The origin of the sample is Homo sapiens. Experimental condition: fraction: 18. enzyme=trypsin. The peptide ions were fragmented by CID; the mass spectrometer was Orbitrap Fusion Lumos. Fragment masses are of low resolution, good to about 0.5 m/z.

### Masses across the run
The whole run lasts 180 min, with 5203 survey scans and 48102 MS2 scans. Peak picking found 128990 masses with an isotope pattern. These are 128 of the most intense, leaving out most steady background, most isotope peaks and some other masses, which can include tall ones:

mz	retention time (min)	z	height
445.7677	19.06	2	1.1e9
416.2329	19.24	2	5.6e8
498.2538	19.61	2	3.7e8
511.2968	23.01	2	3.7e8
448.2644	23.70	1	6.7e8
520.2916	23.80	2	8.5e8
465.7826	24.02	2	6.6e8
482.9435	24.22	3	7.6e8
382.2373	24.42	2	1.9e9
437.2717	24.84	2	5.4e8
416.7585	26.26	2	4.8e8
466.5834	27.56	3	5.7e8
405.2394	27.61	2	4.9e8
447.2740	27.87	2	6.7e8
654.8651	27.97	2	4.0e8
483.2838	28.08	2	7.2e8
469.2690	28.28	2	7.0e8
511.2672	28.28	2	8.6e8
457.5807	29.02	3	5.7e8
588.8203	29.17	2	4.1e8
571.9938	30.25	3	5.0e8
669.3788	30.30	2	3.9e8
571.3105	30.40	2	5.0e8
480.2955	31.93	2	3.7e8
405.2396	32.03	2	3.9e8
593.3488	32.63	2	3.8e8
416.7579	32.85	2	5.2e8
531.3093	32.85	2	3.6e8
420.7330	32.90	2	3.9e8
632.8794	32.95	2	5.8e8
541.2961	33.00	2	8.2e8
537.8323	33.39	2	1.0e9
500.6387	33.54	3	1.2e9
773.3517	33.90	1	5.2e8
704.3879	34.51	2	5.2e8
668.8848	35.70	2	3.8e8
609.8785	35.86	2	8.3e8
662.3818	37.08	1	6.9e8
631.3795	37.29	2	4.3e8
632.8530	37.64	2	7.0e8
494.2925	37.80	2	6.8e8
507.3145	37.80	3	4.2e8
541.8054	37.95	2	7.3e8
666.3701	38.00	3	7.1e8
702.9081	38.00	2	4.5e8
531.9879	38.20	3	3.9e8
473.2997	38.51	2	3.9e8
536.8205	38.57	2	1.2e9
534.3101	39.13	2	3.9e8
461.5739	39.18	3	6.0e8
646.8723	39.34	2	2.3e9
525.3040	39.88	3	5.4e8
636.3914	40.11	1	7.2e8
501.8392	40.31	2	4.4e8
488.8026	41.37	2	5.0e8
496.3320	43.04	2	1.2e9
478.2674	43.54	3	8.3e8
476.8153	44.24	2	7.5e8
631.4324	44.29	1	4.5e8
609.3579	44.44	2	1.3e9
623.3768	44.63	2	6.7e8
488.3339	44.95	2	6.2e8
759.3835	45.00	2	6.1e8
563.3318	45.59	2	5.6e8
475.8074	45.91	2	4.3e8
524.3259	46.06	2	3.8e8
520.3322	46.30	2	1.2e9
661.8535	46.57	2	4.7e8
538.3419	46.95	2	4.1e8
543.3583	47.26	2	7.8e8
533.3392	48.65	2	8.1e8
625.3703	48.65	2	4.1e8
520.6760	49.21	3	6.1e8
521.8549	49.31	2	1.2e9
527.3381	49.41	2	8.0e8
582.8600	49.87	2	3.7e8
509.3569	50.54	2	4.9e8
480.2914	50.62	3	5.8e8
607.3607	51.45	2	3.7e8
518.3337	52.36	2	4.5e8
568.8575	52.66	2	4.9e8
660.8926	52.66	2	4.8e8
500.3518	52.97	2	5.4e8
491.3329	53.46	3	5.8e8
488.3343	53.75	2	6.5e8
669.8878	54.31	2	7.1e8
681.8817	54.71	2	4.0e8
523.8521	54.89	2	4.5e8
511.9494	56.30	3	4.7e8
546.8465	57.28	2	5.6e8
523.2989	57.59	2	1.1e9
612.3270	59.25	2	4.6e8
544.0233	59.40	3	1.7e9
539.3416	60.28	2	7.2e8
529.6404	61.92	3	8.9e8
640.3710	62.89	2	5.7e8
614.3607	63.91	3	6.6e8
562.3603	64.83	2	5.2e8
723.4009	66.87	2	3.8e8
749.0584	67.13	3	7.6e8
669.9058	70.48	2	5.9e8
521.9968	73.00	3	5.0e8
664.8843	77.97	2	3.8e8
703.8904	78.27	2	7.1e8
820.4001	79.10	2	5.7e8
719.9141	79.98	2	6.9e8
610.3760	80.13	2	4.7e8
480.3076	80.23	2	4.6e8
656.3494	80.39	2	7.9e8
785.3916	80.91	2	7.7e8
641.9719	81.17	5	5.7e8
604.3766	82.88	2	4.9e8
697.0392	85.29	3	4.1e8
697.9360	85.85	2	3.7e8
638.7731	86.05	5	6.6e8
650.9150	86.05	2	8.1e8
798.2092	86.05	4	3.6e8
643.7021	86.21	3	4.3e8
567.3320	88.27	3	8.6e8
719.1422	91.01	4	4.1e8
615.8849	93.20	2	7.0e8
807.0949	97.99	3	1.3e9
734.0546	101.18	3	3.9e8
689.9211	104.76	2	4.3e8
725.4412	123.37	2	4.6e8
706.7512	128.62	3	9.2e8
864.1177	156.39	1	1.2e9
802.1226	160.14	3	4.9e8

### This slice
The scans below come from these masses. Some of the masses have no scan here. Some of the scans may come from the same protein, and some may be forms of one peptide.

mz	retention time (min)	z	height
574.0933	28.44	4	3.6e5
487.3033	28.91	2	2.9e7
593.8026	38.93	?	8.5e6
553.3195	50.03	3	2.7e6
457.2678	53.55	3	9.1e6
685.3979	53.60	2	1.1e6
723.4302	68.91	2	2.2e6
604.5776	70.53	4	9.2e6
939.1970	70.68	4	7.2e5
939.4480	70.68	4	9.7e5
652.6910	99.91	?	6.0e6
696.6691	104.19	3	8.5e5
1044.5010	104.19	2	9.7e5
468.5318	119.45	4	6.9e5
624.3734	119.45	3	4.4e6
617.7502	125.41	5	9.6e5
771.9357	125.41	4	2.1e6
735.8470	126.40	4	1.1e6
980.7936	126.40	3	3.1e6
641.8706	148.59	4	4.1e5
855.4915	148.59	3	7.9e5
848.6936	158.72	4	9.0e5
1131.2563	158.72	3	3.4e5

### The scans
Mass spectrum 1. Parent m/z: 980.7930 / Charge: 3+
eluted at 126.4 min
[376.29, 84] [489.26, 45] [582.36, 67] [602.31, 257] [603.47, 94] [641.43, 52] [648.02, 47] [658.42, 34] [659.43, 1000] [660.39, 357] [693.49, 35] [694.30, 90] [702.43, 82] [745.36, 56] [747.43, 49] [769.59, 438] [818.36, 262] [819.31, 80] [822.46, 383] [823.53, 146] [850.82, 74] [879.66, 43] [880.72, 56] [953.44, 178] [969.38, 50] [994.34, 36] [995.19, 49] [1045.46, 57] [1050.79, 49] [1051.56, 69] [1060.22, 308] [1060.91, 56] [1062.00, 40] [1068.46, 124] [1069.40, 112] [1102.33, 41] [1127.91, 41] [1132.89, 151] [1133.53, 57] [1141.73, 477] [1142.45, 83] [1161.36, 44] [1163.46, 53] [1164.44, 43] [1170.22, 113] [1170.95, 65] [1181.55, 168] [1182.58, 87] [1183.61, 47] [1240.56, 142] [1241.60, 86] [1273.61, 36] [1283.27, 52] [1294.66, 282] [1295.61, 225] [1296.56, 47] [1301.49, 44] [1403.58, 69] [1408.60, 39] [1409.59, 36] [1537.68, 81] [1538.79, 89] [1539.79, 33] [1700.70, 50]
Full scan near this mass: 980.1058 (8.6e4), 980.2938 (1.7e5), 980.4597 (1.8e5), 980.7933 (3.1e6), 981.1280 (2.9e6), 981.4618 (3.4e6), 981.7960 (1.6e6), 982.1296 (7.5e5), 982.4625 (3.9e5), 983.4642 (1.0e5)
Fragment matches:
376.29 → y1+
602.31 → y3+
659.43 → y4+
822.46 → y5+
953.44 → y6+
1240.56 → y9+
1403.58 → y10+
702.43 → y10++
489.26 → b2+
747.43 → b4+
818.36 → b5+
1181.55 → b8+
1294.66 → b9+
1408.60 → b10+
1537.68 → b11+
769.59 → b11++
1700.70 → b12+
850.82 → b12++
994.34 → b15++
1060.22 → b16++
1141.73 → b17++
1170.22 → b18++
1283.27 → b20++
641.43 → y4-H2O+
693.49 → y10-H2O++
1163.46 → b8-H2O+
1068.46 → y7+ or b7+
603.47 → y3+ 13C
660.39 → y4+ 13C
819.31 → b5+ 13C
823.53 → y5+ 13C
1164.44 → b8-H2O+ 13C
1182.58 → b8+ 13C
1241.60 → y9+ 13C
1295.61 → b9+ 13C
1409.59 → b10+ 13C
1538.79 → b11+ 13C
Sequences that fit:
1) [TMT6plex]-C[Carbamidomethyl]VEEAYSLLNEYGDDMYGPEK[TMT6plex] (almost certain, 99%)

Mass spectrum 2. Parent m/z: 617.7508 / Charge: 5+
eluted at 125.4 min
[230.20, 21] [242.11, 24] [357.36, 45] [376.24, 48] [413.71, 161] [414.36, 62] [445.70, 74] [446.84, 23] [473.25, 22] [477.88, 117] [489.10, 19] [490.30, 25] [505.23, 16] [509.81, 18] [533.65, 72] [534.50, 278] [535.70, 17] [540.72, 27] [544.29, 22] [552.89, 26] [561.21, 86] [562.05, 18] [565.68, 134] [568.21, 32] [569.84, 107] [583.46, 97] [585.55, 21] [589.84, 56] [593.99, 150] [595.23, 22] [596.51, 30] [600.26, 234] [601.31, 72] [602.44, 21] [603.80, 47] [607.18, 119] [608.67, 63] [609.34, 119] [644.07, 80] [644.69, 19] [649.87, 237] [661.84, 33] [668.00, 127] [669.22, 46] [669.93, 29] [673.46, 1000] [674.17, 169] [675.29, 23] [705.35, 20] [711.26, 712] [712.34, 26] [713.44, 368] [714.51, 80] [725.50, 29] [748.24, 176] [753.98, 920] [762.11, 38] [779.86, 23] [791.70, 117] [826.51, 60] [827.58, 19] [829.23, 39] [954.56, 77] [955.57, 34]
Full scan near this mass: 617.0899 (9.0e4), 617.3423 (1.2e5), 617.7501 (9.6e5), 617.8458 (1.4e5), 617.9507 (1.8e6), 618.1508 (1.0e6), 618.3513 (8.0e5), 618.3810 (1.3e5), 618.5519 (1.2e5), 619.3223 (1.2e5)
Fragment matches:
376.24 → y1+
607.18 → y14+++
649.87 → y15+++
673.46 → y16+++
711.26 → y17+++
753.98 → y18+++
791.70 → y19+++
600.26 → b3+
713.44 → b4+
826.51 → b5+
413.71 → b5++
954.56 → b6+
477.88 → b6++
534.50 → b7++
569.84 → b8++
762.11 → b12++
583.46 → y13+++ or b3-NH3+
714.51 → b4+ 13C
827.58 → b5+ 13C
955.57 → b6+ 13C
Sequences that fit:
1) [TMT6plex]-QLEILQLAQAQGLDPPTHHFELK[TMT6plex] (almost certain, 99%)

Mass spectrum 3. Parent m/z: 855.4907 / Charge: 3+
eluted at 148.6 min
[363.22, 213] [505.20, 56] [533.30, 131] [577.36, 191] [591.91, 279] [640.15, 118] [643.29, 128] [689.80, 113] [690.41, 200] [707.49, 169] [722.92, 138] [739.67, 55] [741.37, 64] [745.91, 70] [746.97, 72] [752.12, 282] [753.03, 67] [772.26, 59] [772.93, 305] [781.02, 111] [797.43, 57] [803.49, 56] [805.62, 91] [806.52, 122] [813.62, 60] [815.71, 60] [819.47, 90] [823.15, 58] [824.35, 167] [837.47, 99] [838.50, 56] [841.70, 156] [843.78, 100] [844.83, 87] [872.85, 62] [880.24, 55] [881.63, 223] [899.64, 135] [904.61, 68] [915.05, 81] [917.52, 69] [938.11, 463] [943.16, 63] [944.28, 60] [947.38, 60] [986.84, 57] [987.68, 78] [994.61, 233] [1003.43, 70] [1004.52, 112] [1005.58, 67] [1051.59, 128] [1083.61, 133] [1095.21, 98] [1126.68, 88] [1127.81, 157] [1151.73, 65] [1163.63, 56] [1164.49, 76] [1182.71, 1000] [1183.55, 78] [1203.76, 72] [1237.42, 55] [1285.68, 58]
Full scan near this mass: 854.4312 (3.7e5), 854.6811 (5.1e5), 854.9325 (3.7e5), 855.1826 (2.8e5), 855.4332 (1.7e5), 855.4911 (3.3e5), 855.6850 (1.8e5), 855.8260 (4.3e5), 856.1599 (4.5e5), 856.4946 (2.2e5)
Fragment matches:
577.36 → y3+
690.41 → y4+
803.49 → y5+
917.52 → y6+
1004.52 → y7+
1151.73 → y8+
640.15 → y9++
1285.68 → b9+
643.29 → b9++
707.49 → b10++
781.02 → b11++
824.35 → b12++
881.63 → b13++
938.11 → b14++
994.61 → b15++
1051.59 → b16++
1095.21 → b17++
1005.58 → y7+ 13C
Sequences that fit:
1) [TMT6plex]-RPVVEQALYQFSNLLNSK[TMT6plex] (almost certain, 99%)

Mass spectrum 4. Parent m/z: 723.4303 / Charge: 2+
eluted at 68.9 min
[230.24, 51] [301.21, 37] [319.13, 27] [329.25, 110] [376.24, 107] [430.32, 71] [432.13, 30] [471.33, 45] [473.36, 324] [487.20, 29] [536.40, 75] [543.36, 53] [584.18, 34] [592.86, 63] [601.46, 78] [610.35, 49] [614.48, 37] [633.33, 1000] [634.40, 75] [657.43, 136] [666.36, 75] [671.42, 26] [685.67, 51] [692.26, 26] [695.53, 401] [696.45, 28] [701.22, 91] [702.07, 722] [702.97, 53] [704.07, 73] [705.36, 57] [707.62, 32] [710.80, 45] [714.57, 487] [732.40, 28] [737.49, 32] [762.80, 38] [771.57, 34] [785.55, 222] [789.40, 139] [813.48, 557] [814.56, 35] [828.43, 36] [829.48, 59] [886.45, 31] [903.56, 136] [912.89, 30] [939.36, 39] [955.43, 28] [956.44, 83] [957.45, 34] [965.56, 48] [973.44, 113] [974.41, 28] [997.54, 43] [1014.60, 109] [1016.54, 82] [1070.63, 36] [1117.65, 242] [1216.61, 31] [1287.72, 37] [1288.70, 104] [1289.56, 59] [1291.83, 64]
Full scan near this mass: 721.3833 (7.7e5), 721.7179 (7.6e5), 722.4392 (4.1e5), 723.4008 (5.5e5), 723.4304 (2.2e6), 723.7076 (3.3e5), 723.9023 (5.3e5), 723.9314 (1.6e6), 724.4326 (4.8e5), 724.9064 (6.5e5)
Fragment matches:
376.24 → y1+
536.40 → y2+
633.33 → y3+
732.40 → y4+
789.40 → y5+
903.56 → y6+
1016.54 → y7+
1117.65 → y8+
329.25 → b1+
430.32 → b2+
543.36 → b3+
657.43 → b4+
813.48 → b6+
1070.63 → b8+
886.45 → y6-NH3+
301.21 → a1+
785.55 → a6+
714.57 → parent-H2O++
634.40 → y3+ 13C
814.56 → b6+ 13C
Sequences that fit:
1) [TMT6plex]-VTLNGVPC[Carbamidomethyl]K[TMT6plex] (almost certain, 98%)

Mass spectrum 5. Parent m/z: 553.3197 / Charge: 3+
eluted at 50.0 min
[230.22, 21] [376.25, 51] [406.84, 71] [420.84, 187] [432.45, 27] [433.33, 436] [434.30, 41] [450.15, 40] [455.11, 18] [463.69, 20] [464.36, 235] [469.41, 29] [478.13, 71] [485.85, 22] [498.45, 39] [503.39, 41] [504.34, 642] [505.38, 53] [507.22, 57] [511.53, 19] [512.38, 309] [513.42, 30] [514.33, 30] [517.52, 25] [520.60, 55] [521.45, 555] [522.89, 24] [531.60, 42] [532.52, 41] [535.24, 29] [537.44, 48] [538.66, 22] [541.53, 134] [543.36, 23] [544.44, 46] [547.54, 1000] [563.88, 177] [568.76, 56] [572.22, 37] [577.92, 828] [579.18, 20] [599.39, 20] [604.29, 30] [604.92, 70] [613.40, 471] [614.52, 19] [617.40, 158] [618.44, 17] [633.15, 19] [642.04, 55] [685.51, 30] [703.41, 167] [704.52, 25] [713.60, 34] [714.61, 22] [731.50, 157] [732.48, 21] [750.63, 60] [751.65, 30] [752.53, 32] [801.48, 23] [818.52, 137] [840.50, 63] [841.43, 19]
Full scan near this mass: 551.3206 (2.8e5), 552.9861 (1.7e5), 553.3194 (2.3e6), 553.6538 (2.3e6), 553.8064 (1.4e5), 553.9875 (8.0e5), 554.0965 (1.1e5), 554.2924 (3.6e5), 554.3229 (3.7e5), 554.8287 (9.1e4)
Fragment matches:
376.25 → y1+
433.33 → y2+
504.34 → y3+
617.40 → y4+
731.50 → y5+
818.52 → y6+
703.41 → b4+
840.50 → b5+
420.84 → b5++
464.36 → b6++
521.45 → b7++
577.92 → b8++
613.40 → b9++
599.39 → y4-H2O+
512.38 → b7-H2O++
544.44 → a3+
547.54 → parent-H2O+++
434.30 → y2+ 13C
505.38 → y3+ 13C
618.44 → y4+ 13C
704.52 → b4+ 13C
732.48 → y5+ 13C
841.43 → b5+ 13C
Sequences that fit:
1) [TMT6plex]-IQTMHSNLAGK[TMT6plex] (almost certain, 99%)

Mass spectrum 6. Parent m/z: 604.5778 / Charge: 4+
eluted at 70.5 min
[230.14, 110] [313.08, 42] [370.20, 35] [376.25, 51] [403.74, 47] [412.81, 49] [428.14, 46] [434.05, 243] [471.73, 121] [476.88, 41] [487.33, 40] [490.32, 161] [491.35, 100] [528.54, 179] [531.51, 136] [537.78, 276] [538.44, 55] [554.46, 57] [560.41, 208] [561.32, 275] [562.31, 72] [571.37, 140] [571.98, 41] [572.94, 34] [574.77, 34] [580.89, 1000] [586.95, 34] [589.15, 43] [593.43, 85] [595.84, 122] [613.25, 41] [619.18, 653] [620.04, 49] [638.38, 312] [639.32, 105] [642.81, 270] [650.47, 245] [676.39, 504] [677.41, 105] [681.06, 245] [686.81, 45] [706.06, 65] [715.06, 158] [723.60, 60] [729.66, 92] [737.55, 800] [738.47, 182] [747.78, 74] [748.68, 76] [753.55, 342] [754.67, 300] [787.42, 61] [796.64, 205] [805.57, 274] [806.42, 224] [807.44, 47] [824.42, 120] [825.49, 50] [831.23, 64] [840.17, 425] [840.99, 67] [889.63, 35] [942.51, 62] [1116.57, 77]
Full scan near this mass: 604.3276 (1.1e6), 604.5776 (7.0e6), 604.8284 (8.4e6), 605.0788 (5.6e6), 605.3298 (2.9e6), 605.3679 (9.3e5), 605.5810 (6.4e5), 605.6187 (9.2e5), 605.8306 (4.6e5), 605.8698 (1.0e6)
Fragment matches:
376.25 → y1+
490.32 → y2+
561.32 → y3+
676.39 → y4+
805.57 → y5+
942.51 → y6+
471.73 → y6++
650.47 → y7++
434.05 → y7+++
715.06 → y8++
796.64 → y9++
531.51 → y9+++
840.17 → y10++
560.41 → y10+++
889.63 → y11++
593.43 → y11+++
638.38 → b4+
824.42 → b6+
1116.57 → b8+
737.55 → b9++
537.78 → b10+++
580.89 → b11+++
619.18 → b12+++
681.06 → b14+++
642.81 → b13+++ or y12+++
562.31 → y3+ 13C
639.32 → b4+ 13C
677.41 → y4+ 13C
825.49 → b6+ 13C
Sequences that fit:
1) [TMT6plex]-GFGFVSYEK[TMT6plex]HEDANK[TMT6plex] (almost certain, 99%)

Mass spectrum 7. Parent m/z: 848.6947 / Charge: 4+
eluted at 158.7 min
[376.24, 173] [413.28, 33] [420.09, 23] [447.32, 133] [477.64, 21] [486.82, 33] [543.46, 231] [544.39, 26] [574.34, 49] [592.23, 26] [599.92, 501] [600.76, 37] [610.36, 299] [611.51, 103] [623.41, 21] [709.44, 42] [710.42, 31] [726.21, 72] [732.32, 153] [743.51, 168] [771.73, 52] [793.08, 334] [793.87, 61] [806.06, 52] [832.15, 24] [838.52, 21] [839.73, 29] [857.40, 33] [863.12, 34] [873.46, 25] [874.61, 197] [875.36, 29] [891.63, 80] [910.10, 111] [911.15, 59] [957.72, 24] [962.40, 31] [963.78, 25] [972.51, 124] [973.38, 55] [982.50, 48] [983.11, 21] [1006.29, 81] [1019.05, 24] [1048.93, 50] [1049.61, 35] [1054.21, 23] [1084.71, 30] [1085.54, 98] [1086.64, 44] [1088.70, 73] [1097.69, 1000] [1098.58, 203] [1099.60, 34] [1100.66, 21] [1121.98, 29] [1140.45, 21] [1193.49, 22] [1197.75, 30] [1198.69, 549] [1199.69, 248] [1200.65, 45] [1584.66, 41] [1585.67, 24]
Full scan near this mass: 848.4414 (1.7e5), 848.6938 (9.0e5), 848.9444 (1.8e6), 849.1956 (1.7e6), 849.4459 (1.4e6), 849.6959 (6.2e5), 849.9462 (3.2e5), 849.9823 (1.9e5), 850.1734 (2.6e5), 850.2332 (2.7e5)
Fragment matches:
376.24 → y1+
447.32 → y2+
610.36 → y3+
709.44 → y4+
838.52 → y5+
891.63 → y14++
1048.93 → y17++
1097.69 → y18++
574.34 → b3+
857.40 → b6+
972.51 → b7+
1085.54 → b8+
543.46 → b8++
1198.69 → b9+
599.92 → b9++
806.06 → b13++
1019.05 → b17-H2O++
611.51 → y3+ 13C
973.38 → b7+ 13C
1086.64 → b8+ 13C
1199.69 → b9+ 13C
Sequences that fit:
1) [TMT6plex]-GWTPSVDLLPPMSPLSFDPASEEVYAK[TMT6plex] (almost certain, 99%)

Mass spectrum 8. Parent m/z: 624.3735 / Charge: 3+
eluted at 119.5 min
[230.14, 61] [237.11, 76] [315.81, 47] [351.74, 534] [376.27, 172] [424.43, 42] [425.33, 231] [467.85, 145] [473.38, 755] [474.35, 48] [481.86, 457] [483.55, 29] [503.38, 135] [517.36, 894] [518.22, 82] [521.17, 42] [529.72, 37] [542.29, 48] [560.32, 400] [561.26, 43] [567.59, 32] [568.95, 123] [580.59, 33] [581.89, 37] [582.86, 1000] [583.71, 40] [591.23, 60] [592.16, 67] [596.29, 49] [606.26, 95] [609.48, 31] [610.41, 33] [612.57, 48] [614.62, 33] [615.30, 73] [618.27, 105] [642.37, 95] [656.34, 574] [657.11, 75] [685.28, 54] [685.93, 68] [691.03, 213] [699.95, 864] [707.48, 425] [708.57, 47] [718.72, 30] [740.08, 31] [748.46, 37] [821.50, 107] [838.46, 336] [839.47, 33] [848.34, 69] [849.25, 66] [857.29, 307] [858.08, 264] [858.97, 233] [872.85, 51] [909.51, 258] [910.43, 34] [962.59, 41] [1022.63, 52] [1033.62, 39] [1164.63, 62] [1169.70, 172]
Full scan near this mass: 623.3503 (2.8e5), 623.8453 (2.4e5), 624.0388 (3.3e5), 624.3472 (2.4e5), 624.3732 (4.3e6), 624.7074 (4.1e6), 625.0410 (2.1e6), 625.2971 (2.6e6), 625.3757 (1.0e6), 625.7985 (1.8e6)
Fragment matches:
376.27 → y1+
473.38 → y2+
560.32 → y3+
707.48 → y4+
838.46 → y5+
909.51 → y6+
1022.63 → y7+
1169.70 → y8+
351.74 → b2++
425.33 → b3++
962.59 → b4+
481.86 → b4++
1033.62 → b5+
517.36 → b5++
1164.63 → b6+
582.86 → b6++
656.34 → b7++
699.95 → b8++
748.46 → b9++
542.29 → y3-H2O+
691.03 → b8-H2O++
821.50 → a3+
474.35 → y2+ 13C
561.26 → y3+ 13C
708.57 → y4+ 13C
839.47 → y5+ 13C
910.43 → y6+ 13C
Sequences that fit:
1) [TMT6plex]-K[TMT6plex]DFLAMFSPK[TMT6plex] (almost certain, 99%)

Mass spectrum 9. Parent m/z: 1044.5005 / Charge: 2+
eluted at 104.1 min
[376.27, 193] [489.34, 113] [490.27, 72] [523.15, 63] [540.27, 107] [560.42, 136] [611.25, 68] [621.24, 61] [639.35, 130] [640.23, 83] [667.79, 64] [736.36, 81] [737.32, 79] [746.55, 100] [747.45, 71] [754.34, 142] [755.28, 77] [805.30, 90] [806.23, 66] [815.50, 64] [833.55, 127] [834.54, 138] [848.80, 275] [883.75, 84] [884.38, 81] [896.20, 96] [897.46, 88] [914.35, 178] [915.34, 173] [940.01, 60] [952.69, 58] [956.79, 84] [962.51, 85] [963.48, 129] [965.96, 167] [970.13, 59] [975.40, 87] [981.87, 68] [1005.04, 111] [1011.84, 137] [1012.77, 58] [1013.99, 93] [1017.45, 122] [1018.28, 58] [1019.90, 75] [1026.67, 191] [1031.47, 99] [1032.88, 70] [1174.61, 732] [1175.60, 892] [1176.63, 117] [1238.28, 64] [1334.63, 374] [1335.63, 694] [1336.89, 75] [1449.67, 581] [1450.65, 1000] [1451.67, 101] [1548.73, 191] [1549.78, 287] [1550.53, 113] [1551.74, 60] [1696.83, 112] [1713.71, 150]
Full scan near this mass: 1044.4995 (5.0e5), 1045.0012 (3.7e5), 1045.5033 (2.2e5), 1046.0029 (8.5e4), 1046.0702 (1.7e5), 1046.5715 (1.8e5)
Fragment matches:
376.27 → y1+
489.34 → y2+
560.42 → y3+
746.55 → y4+
833.55 → y5+
962.51 → y6+
1174.61 → y8+
1334.63 → y9+
667.79 → y9++
1449.67 → y10+
1548.73 → y11+
884.38 → y13++
965.96 → y14++
540.27 → b5+
639.35 → b6+
754.34 → b7+
914.35 → b8+
815.50 → y5-H2O+
523.15 → b5-NH3+
621.24 → b6-H2O+
736.36 → b7-H2O+
611.25 → a6+
755.28 → b7+ 13C
Sequences that fit:
1) TGYAFVDC[Carbamidomethyl]PDESWALK[TMT6plex] (almost certain, 99%)

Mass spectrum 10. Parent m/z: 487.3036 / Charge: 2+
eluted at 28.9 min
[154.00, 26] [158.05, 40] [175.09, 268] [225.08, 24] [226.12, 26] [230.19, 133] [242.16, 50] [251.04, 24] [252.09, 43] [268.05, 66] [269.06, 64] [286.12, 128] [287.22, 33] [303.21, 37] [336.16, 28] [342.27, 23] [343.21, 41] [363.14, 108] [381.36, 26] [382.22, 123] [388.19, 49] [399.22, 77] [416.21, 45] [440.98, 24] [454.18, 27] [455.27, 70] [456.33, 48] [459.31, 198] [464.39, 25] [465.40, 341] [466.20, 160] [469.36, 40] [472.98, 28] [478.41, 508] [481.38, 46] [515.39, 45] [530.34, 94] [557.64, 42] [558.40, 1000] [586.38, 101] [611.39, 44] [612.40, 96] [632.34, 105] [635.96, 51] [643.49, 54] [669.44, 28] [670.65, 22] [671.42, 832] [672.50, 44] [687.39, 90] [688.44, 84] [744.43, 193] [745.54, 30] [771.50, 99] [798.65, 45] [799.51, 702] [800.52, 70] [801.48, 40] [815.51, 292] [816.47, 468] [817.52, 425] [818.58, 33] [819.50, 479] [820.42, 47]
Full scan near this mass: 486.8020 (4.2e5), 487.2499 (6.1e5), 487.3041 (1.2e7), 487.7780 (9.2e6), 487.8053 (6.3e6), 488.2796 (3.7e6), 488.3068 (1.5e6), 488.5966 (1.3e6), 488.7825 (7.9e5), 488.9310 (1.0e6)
Fragment matches:
175.09 → y1+
303.21 → y2+
416.21 → y3+
515.39 → y4+
586.38 → y5+
687.39 → y6+
287.22 → b1+
388.19 → b2+
459.31 → b3+
558.40 → b4+
671.42 → b5+
799.51 → b6+
286.12 → y2-NH3+
399.22 → y3-NH3+
669.44 → y6-H2O+
530.34 → a4+
771.50 → a6+
478.41 → parent-H2O++
672.50 → b5+ 13C
800.52 → b6+ 13C
Sequences that fit:
1) [TMT6plex]-GTAVLQR (almost certain, 99%)

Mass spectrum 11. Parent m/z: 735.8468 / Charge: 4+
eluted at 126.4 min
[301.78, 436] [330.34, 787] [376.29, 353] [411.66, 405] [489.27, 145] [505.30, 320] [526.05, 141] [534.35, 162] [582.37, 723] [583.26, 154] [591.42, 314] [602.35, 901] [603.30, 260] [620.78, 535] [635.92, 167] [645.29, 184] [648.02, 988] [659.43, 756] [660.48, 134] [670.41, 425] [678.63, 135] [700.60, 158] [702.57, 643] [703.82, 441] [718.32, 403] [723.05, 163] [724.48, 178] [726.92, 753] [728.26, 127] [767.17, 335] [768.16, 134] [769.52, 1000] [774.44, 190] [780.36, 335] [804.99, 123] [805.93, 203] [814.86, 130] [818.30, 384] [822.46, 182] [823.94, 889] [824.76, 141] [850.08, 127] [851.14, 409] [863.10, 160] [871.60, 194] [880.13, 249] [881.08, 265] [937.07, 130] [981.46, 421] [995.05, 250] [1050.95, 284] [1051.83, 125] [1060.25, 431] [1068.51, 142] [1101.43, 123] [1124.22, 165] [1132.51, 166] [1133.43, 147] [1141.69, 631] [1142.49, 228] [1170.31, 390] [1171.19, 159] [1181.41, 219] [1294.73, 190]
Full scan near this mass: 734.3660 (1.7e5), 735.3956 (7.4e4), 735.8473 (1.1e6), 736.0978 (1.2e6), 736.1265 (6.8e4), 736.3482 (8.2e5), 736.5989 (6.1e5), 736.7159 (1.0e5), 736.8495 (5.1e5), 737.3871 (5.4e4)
The same neutral mass as scan 1, in a different charge state and at about the same time. The peaks in common include scan 1's b16++, b17++, b18++, y1+, y3+, y4+, y5+ and y10++.
Fragment matches:
376.29 → y1+
505.30 → y2+
602.35 → y3+
301.78 → y3++
659.43 → y4+
330.34 → y4++
822.46 → y5+
620.78 → y9++
702.57 → y10++
767.17 → y11++
823.94 → y12++
489.27 → b2+
818.30 → b5+
981.46 → b6+
1294.73 → b9+
769.52 → b11++
851.14 → b12++
1060.25 → b16++
1141.69 → b17++
1170.31 → b18++
814.86 → y12-H2O++
1050.95 → b16-H2O++
1132.51 → b17-H2O++
937.07 → y14++ or b14++
1068.51 → y7+ or b7+
603.30 → y3+ 13C
660.48 → y4+ 13C
Sequences that fit:
1) [TMT6plex]-C[Carbamidomethyl]VEEAYSLLNEYGDDMYGPEK[TMT6plex] (almost certain, 99%)

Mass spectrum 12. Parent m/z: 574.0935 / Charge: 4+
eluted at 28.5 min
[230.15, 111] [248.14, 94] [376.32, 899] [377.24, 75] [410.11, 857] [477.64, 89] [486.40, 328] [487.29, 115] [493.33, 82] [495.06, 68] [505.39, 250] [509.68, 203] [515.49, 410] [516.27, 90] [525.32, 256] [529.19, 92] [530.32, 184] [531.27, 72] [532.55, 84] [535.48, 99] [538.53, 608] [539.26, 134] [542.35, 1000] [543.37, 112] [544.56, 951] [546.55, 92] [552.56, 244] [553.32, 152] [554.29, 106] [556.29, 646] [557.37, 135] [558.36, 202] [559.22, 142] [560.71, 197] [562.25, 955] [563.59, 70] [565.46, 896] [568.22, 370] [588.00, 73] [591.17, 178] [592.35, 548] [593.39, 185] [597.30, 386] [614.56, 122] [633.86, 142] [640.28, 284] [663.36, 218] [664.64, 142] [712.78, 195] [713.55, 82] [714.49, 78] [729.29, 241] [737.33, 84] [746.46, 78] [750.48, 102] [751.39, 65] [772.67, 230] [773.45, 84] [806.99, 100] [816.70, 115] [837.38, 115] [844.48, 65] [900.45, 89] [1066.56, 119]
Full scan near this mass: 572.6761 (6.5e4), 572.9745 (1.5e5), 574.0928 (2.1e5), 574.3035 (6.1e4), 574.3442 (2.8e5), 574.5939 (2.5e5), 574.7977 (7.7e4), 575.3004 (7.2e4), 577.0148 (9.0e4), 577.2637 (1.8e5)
Fragment matches:
376.32 → y1+
505.39 → y2+
592.35 → y3+
663.36 → y4+
750.48 → y5+
837.38 → y6+
1066.56 → y8+
614.56 → b5++
729.29 → b7++
486.40 → b7+++
772.67 → b8++
515.49 → b8+++
544.56 → b9+++
568.22 → b10+++
597.30 → b11+++
591.17 → y9++ or b11-H2O+++
640.28 → y10++ or b12+++
377.24 → y1+ 13C
593.39 → y3+ 13C
Sequences that fit:
1) [TMT6plex]-K[TMT6plex]K[TMT6plex]APDTQSSASEK[TMT6plex] (almost certain, 99%)

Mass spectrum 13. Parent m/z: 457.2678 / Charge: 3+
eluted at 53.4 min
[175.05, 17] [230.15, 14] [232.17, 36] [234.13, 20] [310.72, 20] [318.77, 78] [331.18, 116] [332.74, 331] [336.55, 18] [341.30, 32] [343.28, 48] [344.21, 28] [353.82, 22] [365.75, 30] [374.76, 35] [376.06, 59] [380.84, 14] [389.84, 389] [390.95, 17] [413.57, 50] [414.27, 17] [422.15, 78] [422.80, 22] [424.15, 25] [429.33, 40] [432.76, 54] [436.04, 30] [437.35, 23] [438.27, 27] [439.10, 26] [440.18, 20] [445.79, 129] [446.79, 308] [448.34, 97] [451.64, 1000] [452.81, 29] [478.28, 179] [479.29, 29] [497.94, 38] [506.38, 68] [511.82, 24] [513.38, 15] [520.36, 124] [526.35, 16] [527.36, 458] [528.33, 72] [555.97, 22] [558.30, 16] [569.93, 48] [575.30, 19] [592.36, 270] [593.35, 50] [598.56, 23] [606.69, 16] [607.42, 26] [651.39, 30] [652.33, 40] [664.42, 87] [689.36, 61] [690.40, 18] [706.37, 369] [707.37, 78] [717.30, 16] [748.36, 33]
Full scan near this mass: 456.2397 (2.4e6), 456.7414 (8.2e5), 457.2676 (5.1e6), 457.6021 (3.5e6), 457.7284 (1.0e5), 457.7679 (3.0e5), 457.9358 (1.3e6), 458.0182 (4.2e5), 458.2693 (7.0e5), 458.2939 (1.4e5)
Fragment matches:
232.17 → y2+
331.18 → y3+
478.28 → y4+
592.36 → y5+
706.37 → y6+
353.82 → y6++
343.28 → b1+
527.36 → b3+
664.42 → b4+
332.74 → b4++
389.84 → b5++
446.79 → b6++
520.36 → b7++
569.93 → b8++
451.64 → parent-H2O+++
479.29 → y4+ 13C
528.33 → b3+ 13C
593.35 → y5+ 13C
707.37 → y6+ 13C
Sequences that fit:
1) [TMT6plex]-ILAHNNFVGR (almost certain, 99%)

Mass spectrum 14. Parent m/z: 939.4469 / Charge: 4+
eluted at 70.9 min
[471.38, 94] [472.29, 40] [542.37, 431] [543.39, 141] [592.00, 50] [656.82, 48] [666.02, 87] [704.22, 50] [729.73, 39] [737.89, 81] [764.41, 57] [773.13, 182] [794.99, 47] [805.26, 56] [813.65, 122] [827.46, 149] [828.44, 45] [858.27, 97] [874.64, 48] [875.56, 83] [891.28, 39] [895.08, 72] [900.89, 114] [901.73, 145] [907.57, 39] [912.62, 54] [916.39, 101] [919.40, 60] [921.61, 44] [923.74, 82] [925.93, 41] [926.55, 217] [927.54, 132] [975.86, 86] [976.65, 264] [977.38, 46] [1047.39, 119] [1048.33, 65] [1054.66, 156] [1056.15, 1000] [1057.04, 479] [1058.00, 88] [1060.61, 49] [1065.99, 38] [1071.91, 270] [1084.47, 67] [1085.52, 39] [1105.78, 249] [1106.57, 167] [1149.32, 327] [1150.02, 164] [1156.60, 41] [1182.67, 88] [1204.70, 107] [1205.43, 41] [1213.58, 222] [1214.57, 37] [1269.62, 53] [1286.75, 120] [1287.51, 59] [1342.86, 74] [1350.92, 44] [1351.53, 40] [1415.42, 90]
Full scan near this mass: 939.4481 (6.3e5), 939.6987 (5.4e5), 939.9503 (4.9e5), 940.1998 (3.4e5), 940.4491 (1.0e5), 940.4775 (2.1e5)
Fragment matches:
737.89 → y11++
794.99 → y12++
975.86 → y15++
1056.15 → y16++
1105.78 → y17++
1149.32 → y18++
1286.75 → y20++
858.27 → y20+++
900.89 → y21+++
471.38 → b2+
542.37 → b3+
827.46 → b6+
926.55 → b7+
1054.66 → b8+
1182.67 → b9+
773.13 → b12++
472.29 → b2+ 13C
543.39 → b3+ 13C
828.44 → b6+ 13C
927.54 → b7+ 13C
Sequences that fit:
1) [TMT6plex]-QLAPGMVQQM[Oxidation]QSVC[Carbamidomethyl]SDC[Carbamidomethyl]NGEGEVINEK[TMT6plex]DR with an M+1 precursor (about even, 60%)
2) [TMT6plex]-QLAPGMVQQM[Oxidation]QSVC[Carbamidomethyl]SDC[Carbamidomethyl]N[Deamidated]GEGEVINEK[TMT6plex]DR (less likely, 20%)
3) something unlisted (less likely, 20%)
The extra dalton could be deamidation or an isotope peak.

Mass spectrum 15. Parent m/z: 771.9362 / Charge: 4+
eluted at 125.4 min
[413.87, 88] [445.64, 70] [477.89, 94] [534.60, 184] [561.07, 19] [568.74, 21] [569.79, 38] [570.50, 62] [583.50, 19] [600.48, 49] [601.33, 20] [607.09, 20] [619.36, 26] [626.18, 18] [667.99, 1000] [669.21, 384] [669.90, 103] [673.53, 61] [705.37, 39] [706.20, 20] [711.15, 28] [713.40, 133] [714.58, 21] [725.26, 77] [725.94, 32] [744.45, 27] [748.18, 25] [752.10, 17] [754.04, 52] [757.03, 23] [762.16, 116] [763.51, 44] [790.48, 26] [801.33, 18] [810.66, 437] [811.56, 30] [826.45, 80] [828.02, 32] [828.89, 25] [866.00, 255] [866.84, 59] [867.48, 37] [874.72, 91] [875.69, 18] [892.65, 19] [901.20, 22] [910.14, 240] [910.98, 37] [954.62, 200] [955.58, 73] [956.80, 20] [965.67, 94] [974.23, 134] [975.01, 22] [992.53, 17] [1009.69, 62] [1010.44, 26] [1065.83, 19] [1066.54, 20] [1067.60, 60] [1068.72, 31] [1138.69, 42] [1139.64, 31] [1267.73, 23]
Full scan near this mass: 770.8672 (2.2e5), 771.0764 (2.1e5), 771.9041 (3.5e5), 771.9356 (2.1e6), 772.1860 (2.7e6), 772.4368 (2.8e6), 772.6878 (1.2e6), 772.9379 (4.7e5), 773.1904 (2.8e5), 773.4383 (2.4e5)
Same neutral mass as scan 2, at another charge and at about the same time. Recurring here: scan 2's b4+, b5+, b5++, b6+, b6++ and b12++.
Fragment matches:
619.36 → y8++
667.99 → y9++
810.66 → y12++
874.72 → y13++
974.23 → y15++
1009.69 → y16++
713.40 → b4+
826.45 → b5+
413.87 → b5++
954.62 → b6+
477.89 → b6++
1067.60 → b7+
1138.69 → b8+
762.16 → b12++
534.60 → b7++ or y12-H2O+++
910.14 → y14++ or y22+++
714.58 → b4+ 13C
955.58 → b6+ 13C
1068.72 → b7+ 13C
1139.64 → b8+ 13C
Sequences that fit:
1) [TMT6plex]-QLEILQLAQAQGLDPPTHHFELK[TMT6plex] (almost certain, 99%)

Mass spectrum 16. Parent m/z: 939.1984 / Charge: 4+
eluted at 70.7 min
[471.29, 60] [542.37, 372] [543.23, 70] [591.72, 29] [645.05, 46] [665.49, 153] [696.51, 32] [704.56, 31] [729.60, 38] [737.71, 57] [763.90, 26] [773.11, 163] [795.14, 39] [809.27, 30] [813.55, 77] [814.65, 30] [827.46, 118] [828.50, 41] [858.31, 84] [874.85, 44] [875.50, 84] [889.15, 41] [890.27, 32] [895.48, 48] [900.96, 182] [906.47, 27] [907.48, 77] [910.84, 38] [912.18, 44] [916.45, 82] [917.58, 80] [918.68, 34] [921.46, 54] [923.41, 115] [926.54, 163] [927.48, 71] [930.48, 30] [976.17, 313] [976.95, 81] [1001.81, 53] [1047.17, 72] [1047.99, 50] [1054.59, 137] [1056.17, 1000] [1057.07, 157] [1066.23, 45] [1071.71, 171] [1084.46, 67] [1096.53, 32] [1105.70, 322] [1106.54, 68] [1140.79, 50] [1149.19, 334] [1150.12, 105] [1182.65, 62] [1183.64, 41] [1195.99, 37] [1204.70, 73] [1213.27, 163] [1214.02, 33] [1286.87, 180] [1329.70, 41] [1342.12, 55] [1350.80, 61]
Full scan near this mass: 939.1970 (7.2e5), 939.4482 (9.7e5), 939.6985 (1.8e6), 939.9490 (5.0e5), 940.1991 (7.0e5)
Fragment matches:
976.17 → y15++
1056.17 → y16++
1105.70 → y17++
1149.19 → y18++
1213.27 → y19++
1286.87 → y20++
858.31 → y20+++
1350.80 → y21++
900.96 → y21+++
1071.71 → y26+++
471.29 → b2+
542.37 → b3+
696.51 → b5+
827.46 → b6+
926.54 → b7+
1054.59 → b8+
1182.65 → b9+
1329.70 → b10+
665.49 → b10++
773.11 → b12++
923.41 → y14-H2O++
543.23 → b3+ 13C
828.50 → b6+ 13C
927.48 → b7+ 13C
1183.64 → b9+ 13C
Sequences that fit:
1) [TMT6plex]-QLAPGMVQQM[Oxidation]QSVC[Carbamidomethyl]SDC[Carbamidomethyl]NGEGEVINEK[TMT6plex]DR (almost certain, 99%)

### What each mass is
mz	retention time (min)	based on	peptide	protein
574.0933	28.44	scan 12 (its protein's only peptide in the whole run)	[TMT6plex]-K[TMT6plex]K[TMT6plex]APDTQSSASEK[TMT6plex]	UTP23 (rests on one peptide)
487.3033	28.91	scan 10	[TMT6plex]-GTAVLQR	PLXNB2
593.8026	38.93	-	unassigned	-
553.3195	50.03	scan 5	[TMT6plex]-IQTMHSNLAGK[TMT6plex]	PABPC4
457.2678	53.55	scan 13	[TMT6plex]-ILAHNNFVGR	IGF2BP3 (or a close relative)
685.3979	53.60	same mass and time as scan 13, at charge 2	[TMT6plex]-ILAHNNFVGR	IGF2BP3 (or a close relative)
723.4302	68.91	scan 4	[TMT6plex]-VTLNGVPC[Carbamidomethyl]K[TMT6plex]	PLXNB2
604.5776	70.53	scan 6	[TMT6plex]-GFGFVSYEK[TMT6plex]HEDANK[TMT6plex]	PABPC4
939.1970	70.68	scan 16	[TMT6plex]-QLAPGMVQQM[Oxidation]QSVC[Carbamidomethyl]SDC[Carbamidomethyl]NGEGEVINEK[TMT6plex]DR	DNAJA2
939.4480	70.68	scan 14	[TMT6plex]-QLAPGMVQQM[Oxidation]QSVC[Carbamidomethyl]SDC[Carbamidomethyl]NGEGEVINEK[TMT6plex]DR with an M+1 precursor (uncertain)	DNAJA2
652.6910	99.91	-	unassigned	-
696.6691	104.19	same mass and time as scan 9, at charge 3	TGYAFVDC[Carbamidomethyl]PDESWALK[TMT6plex]	IGF2BP3
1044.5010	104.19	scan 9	TGYAFVDC[Carbamidomethyl]PDESWALK[TMT6plex]	IGF2BP3
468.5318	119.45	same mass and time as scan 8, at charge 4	[TMT6plex]-K[TMT6plex]DFLAMFSPK[TMT6plex]	LPXN
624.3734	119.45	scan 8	[TMT6plex]-K[TMT6plex]DFLAMFSPK[TMT6plex]	LPXN
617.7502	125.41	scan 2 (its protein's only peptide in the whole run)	[TMT6plex]-QLEILQLAQAQGLDPPTHHFELK[TMT6plex]	CC2D1B (rests on one peptide)
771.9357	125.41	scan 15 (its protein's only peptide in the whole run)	[TMT6plex]-QLEILQLAQAQGLDPPTHHFELK[TMT6plex]	CC2D1B (rests on one peptide)
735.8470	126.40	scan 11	[TMT6plex]-C[Carbamidomethyl]VEEAYSLLNEYGDDMYGPEK[TMT6plex]	THUMPD1
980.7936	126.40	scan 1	[TMT6plex]-C[Carbamidomethyl]VEEAYSLLNEYGDDMYGPEK[TMT6plex]	THUMPD1
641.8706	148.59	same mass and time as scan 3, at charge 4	[TMT6plex]-RPVVEQALYQFSNLLNSK[TMT6plex]	PLXNB2
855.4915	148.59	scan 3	[TMT6plex]-RPVVEQALYQFSNLLNSK[TMT6plex]	PLXNB2
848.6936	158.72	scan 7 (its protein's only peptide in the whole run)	[TMT6plex]-GWTPSVDLLPPMSPLSFDPASEEVYAK[TMT6plex]	HAUS6 (rests on one peptide)
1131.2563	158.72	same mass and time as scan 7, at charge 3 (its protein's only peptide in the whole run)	[TMT6plex]-GWTPSVDLLPPMSPLSFDPASEEVYAK[TMT6plex]	HAUS6 (rests on one peptide)

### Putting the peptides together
- Scans 3, 4 and 10: 3 peptides of Plexin-B2 (PLXNB2, O15031). These scans cover residues 381-387, 930-938 and 1309-1326 of its 1838 residues.
- Scans 5 and 6: 2 peptides of Polyadenylate-binding protein 4 (PABPC4, Q13310). These scans cover residues 232-246 and 579-589 of its 644 residues.
- Scans 9 and 13: 2 peptides of Insulin-like growth factor 2 mRNA-binding protein 3 (IGF2BP3, O00425). These scans cover residues 37-52 and 281-290 of its 579 residues. 1 of the peptides could also come from a close relative.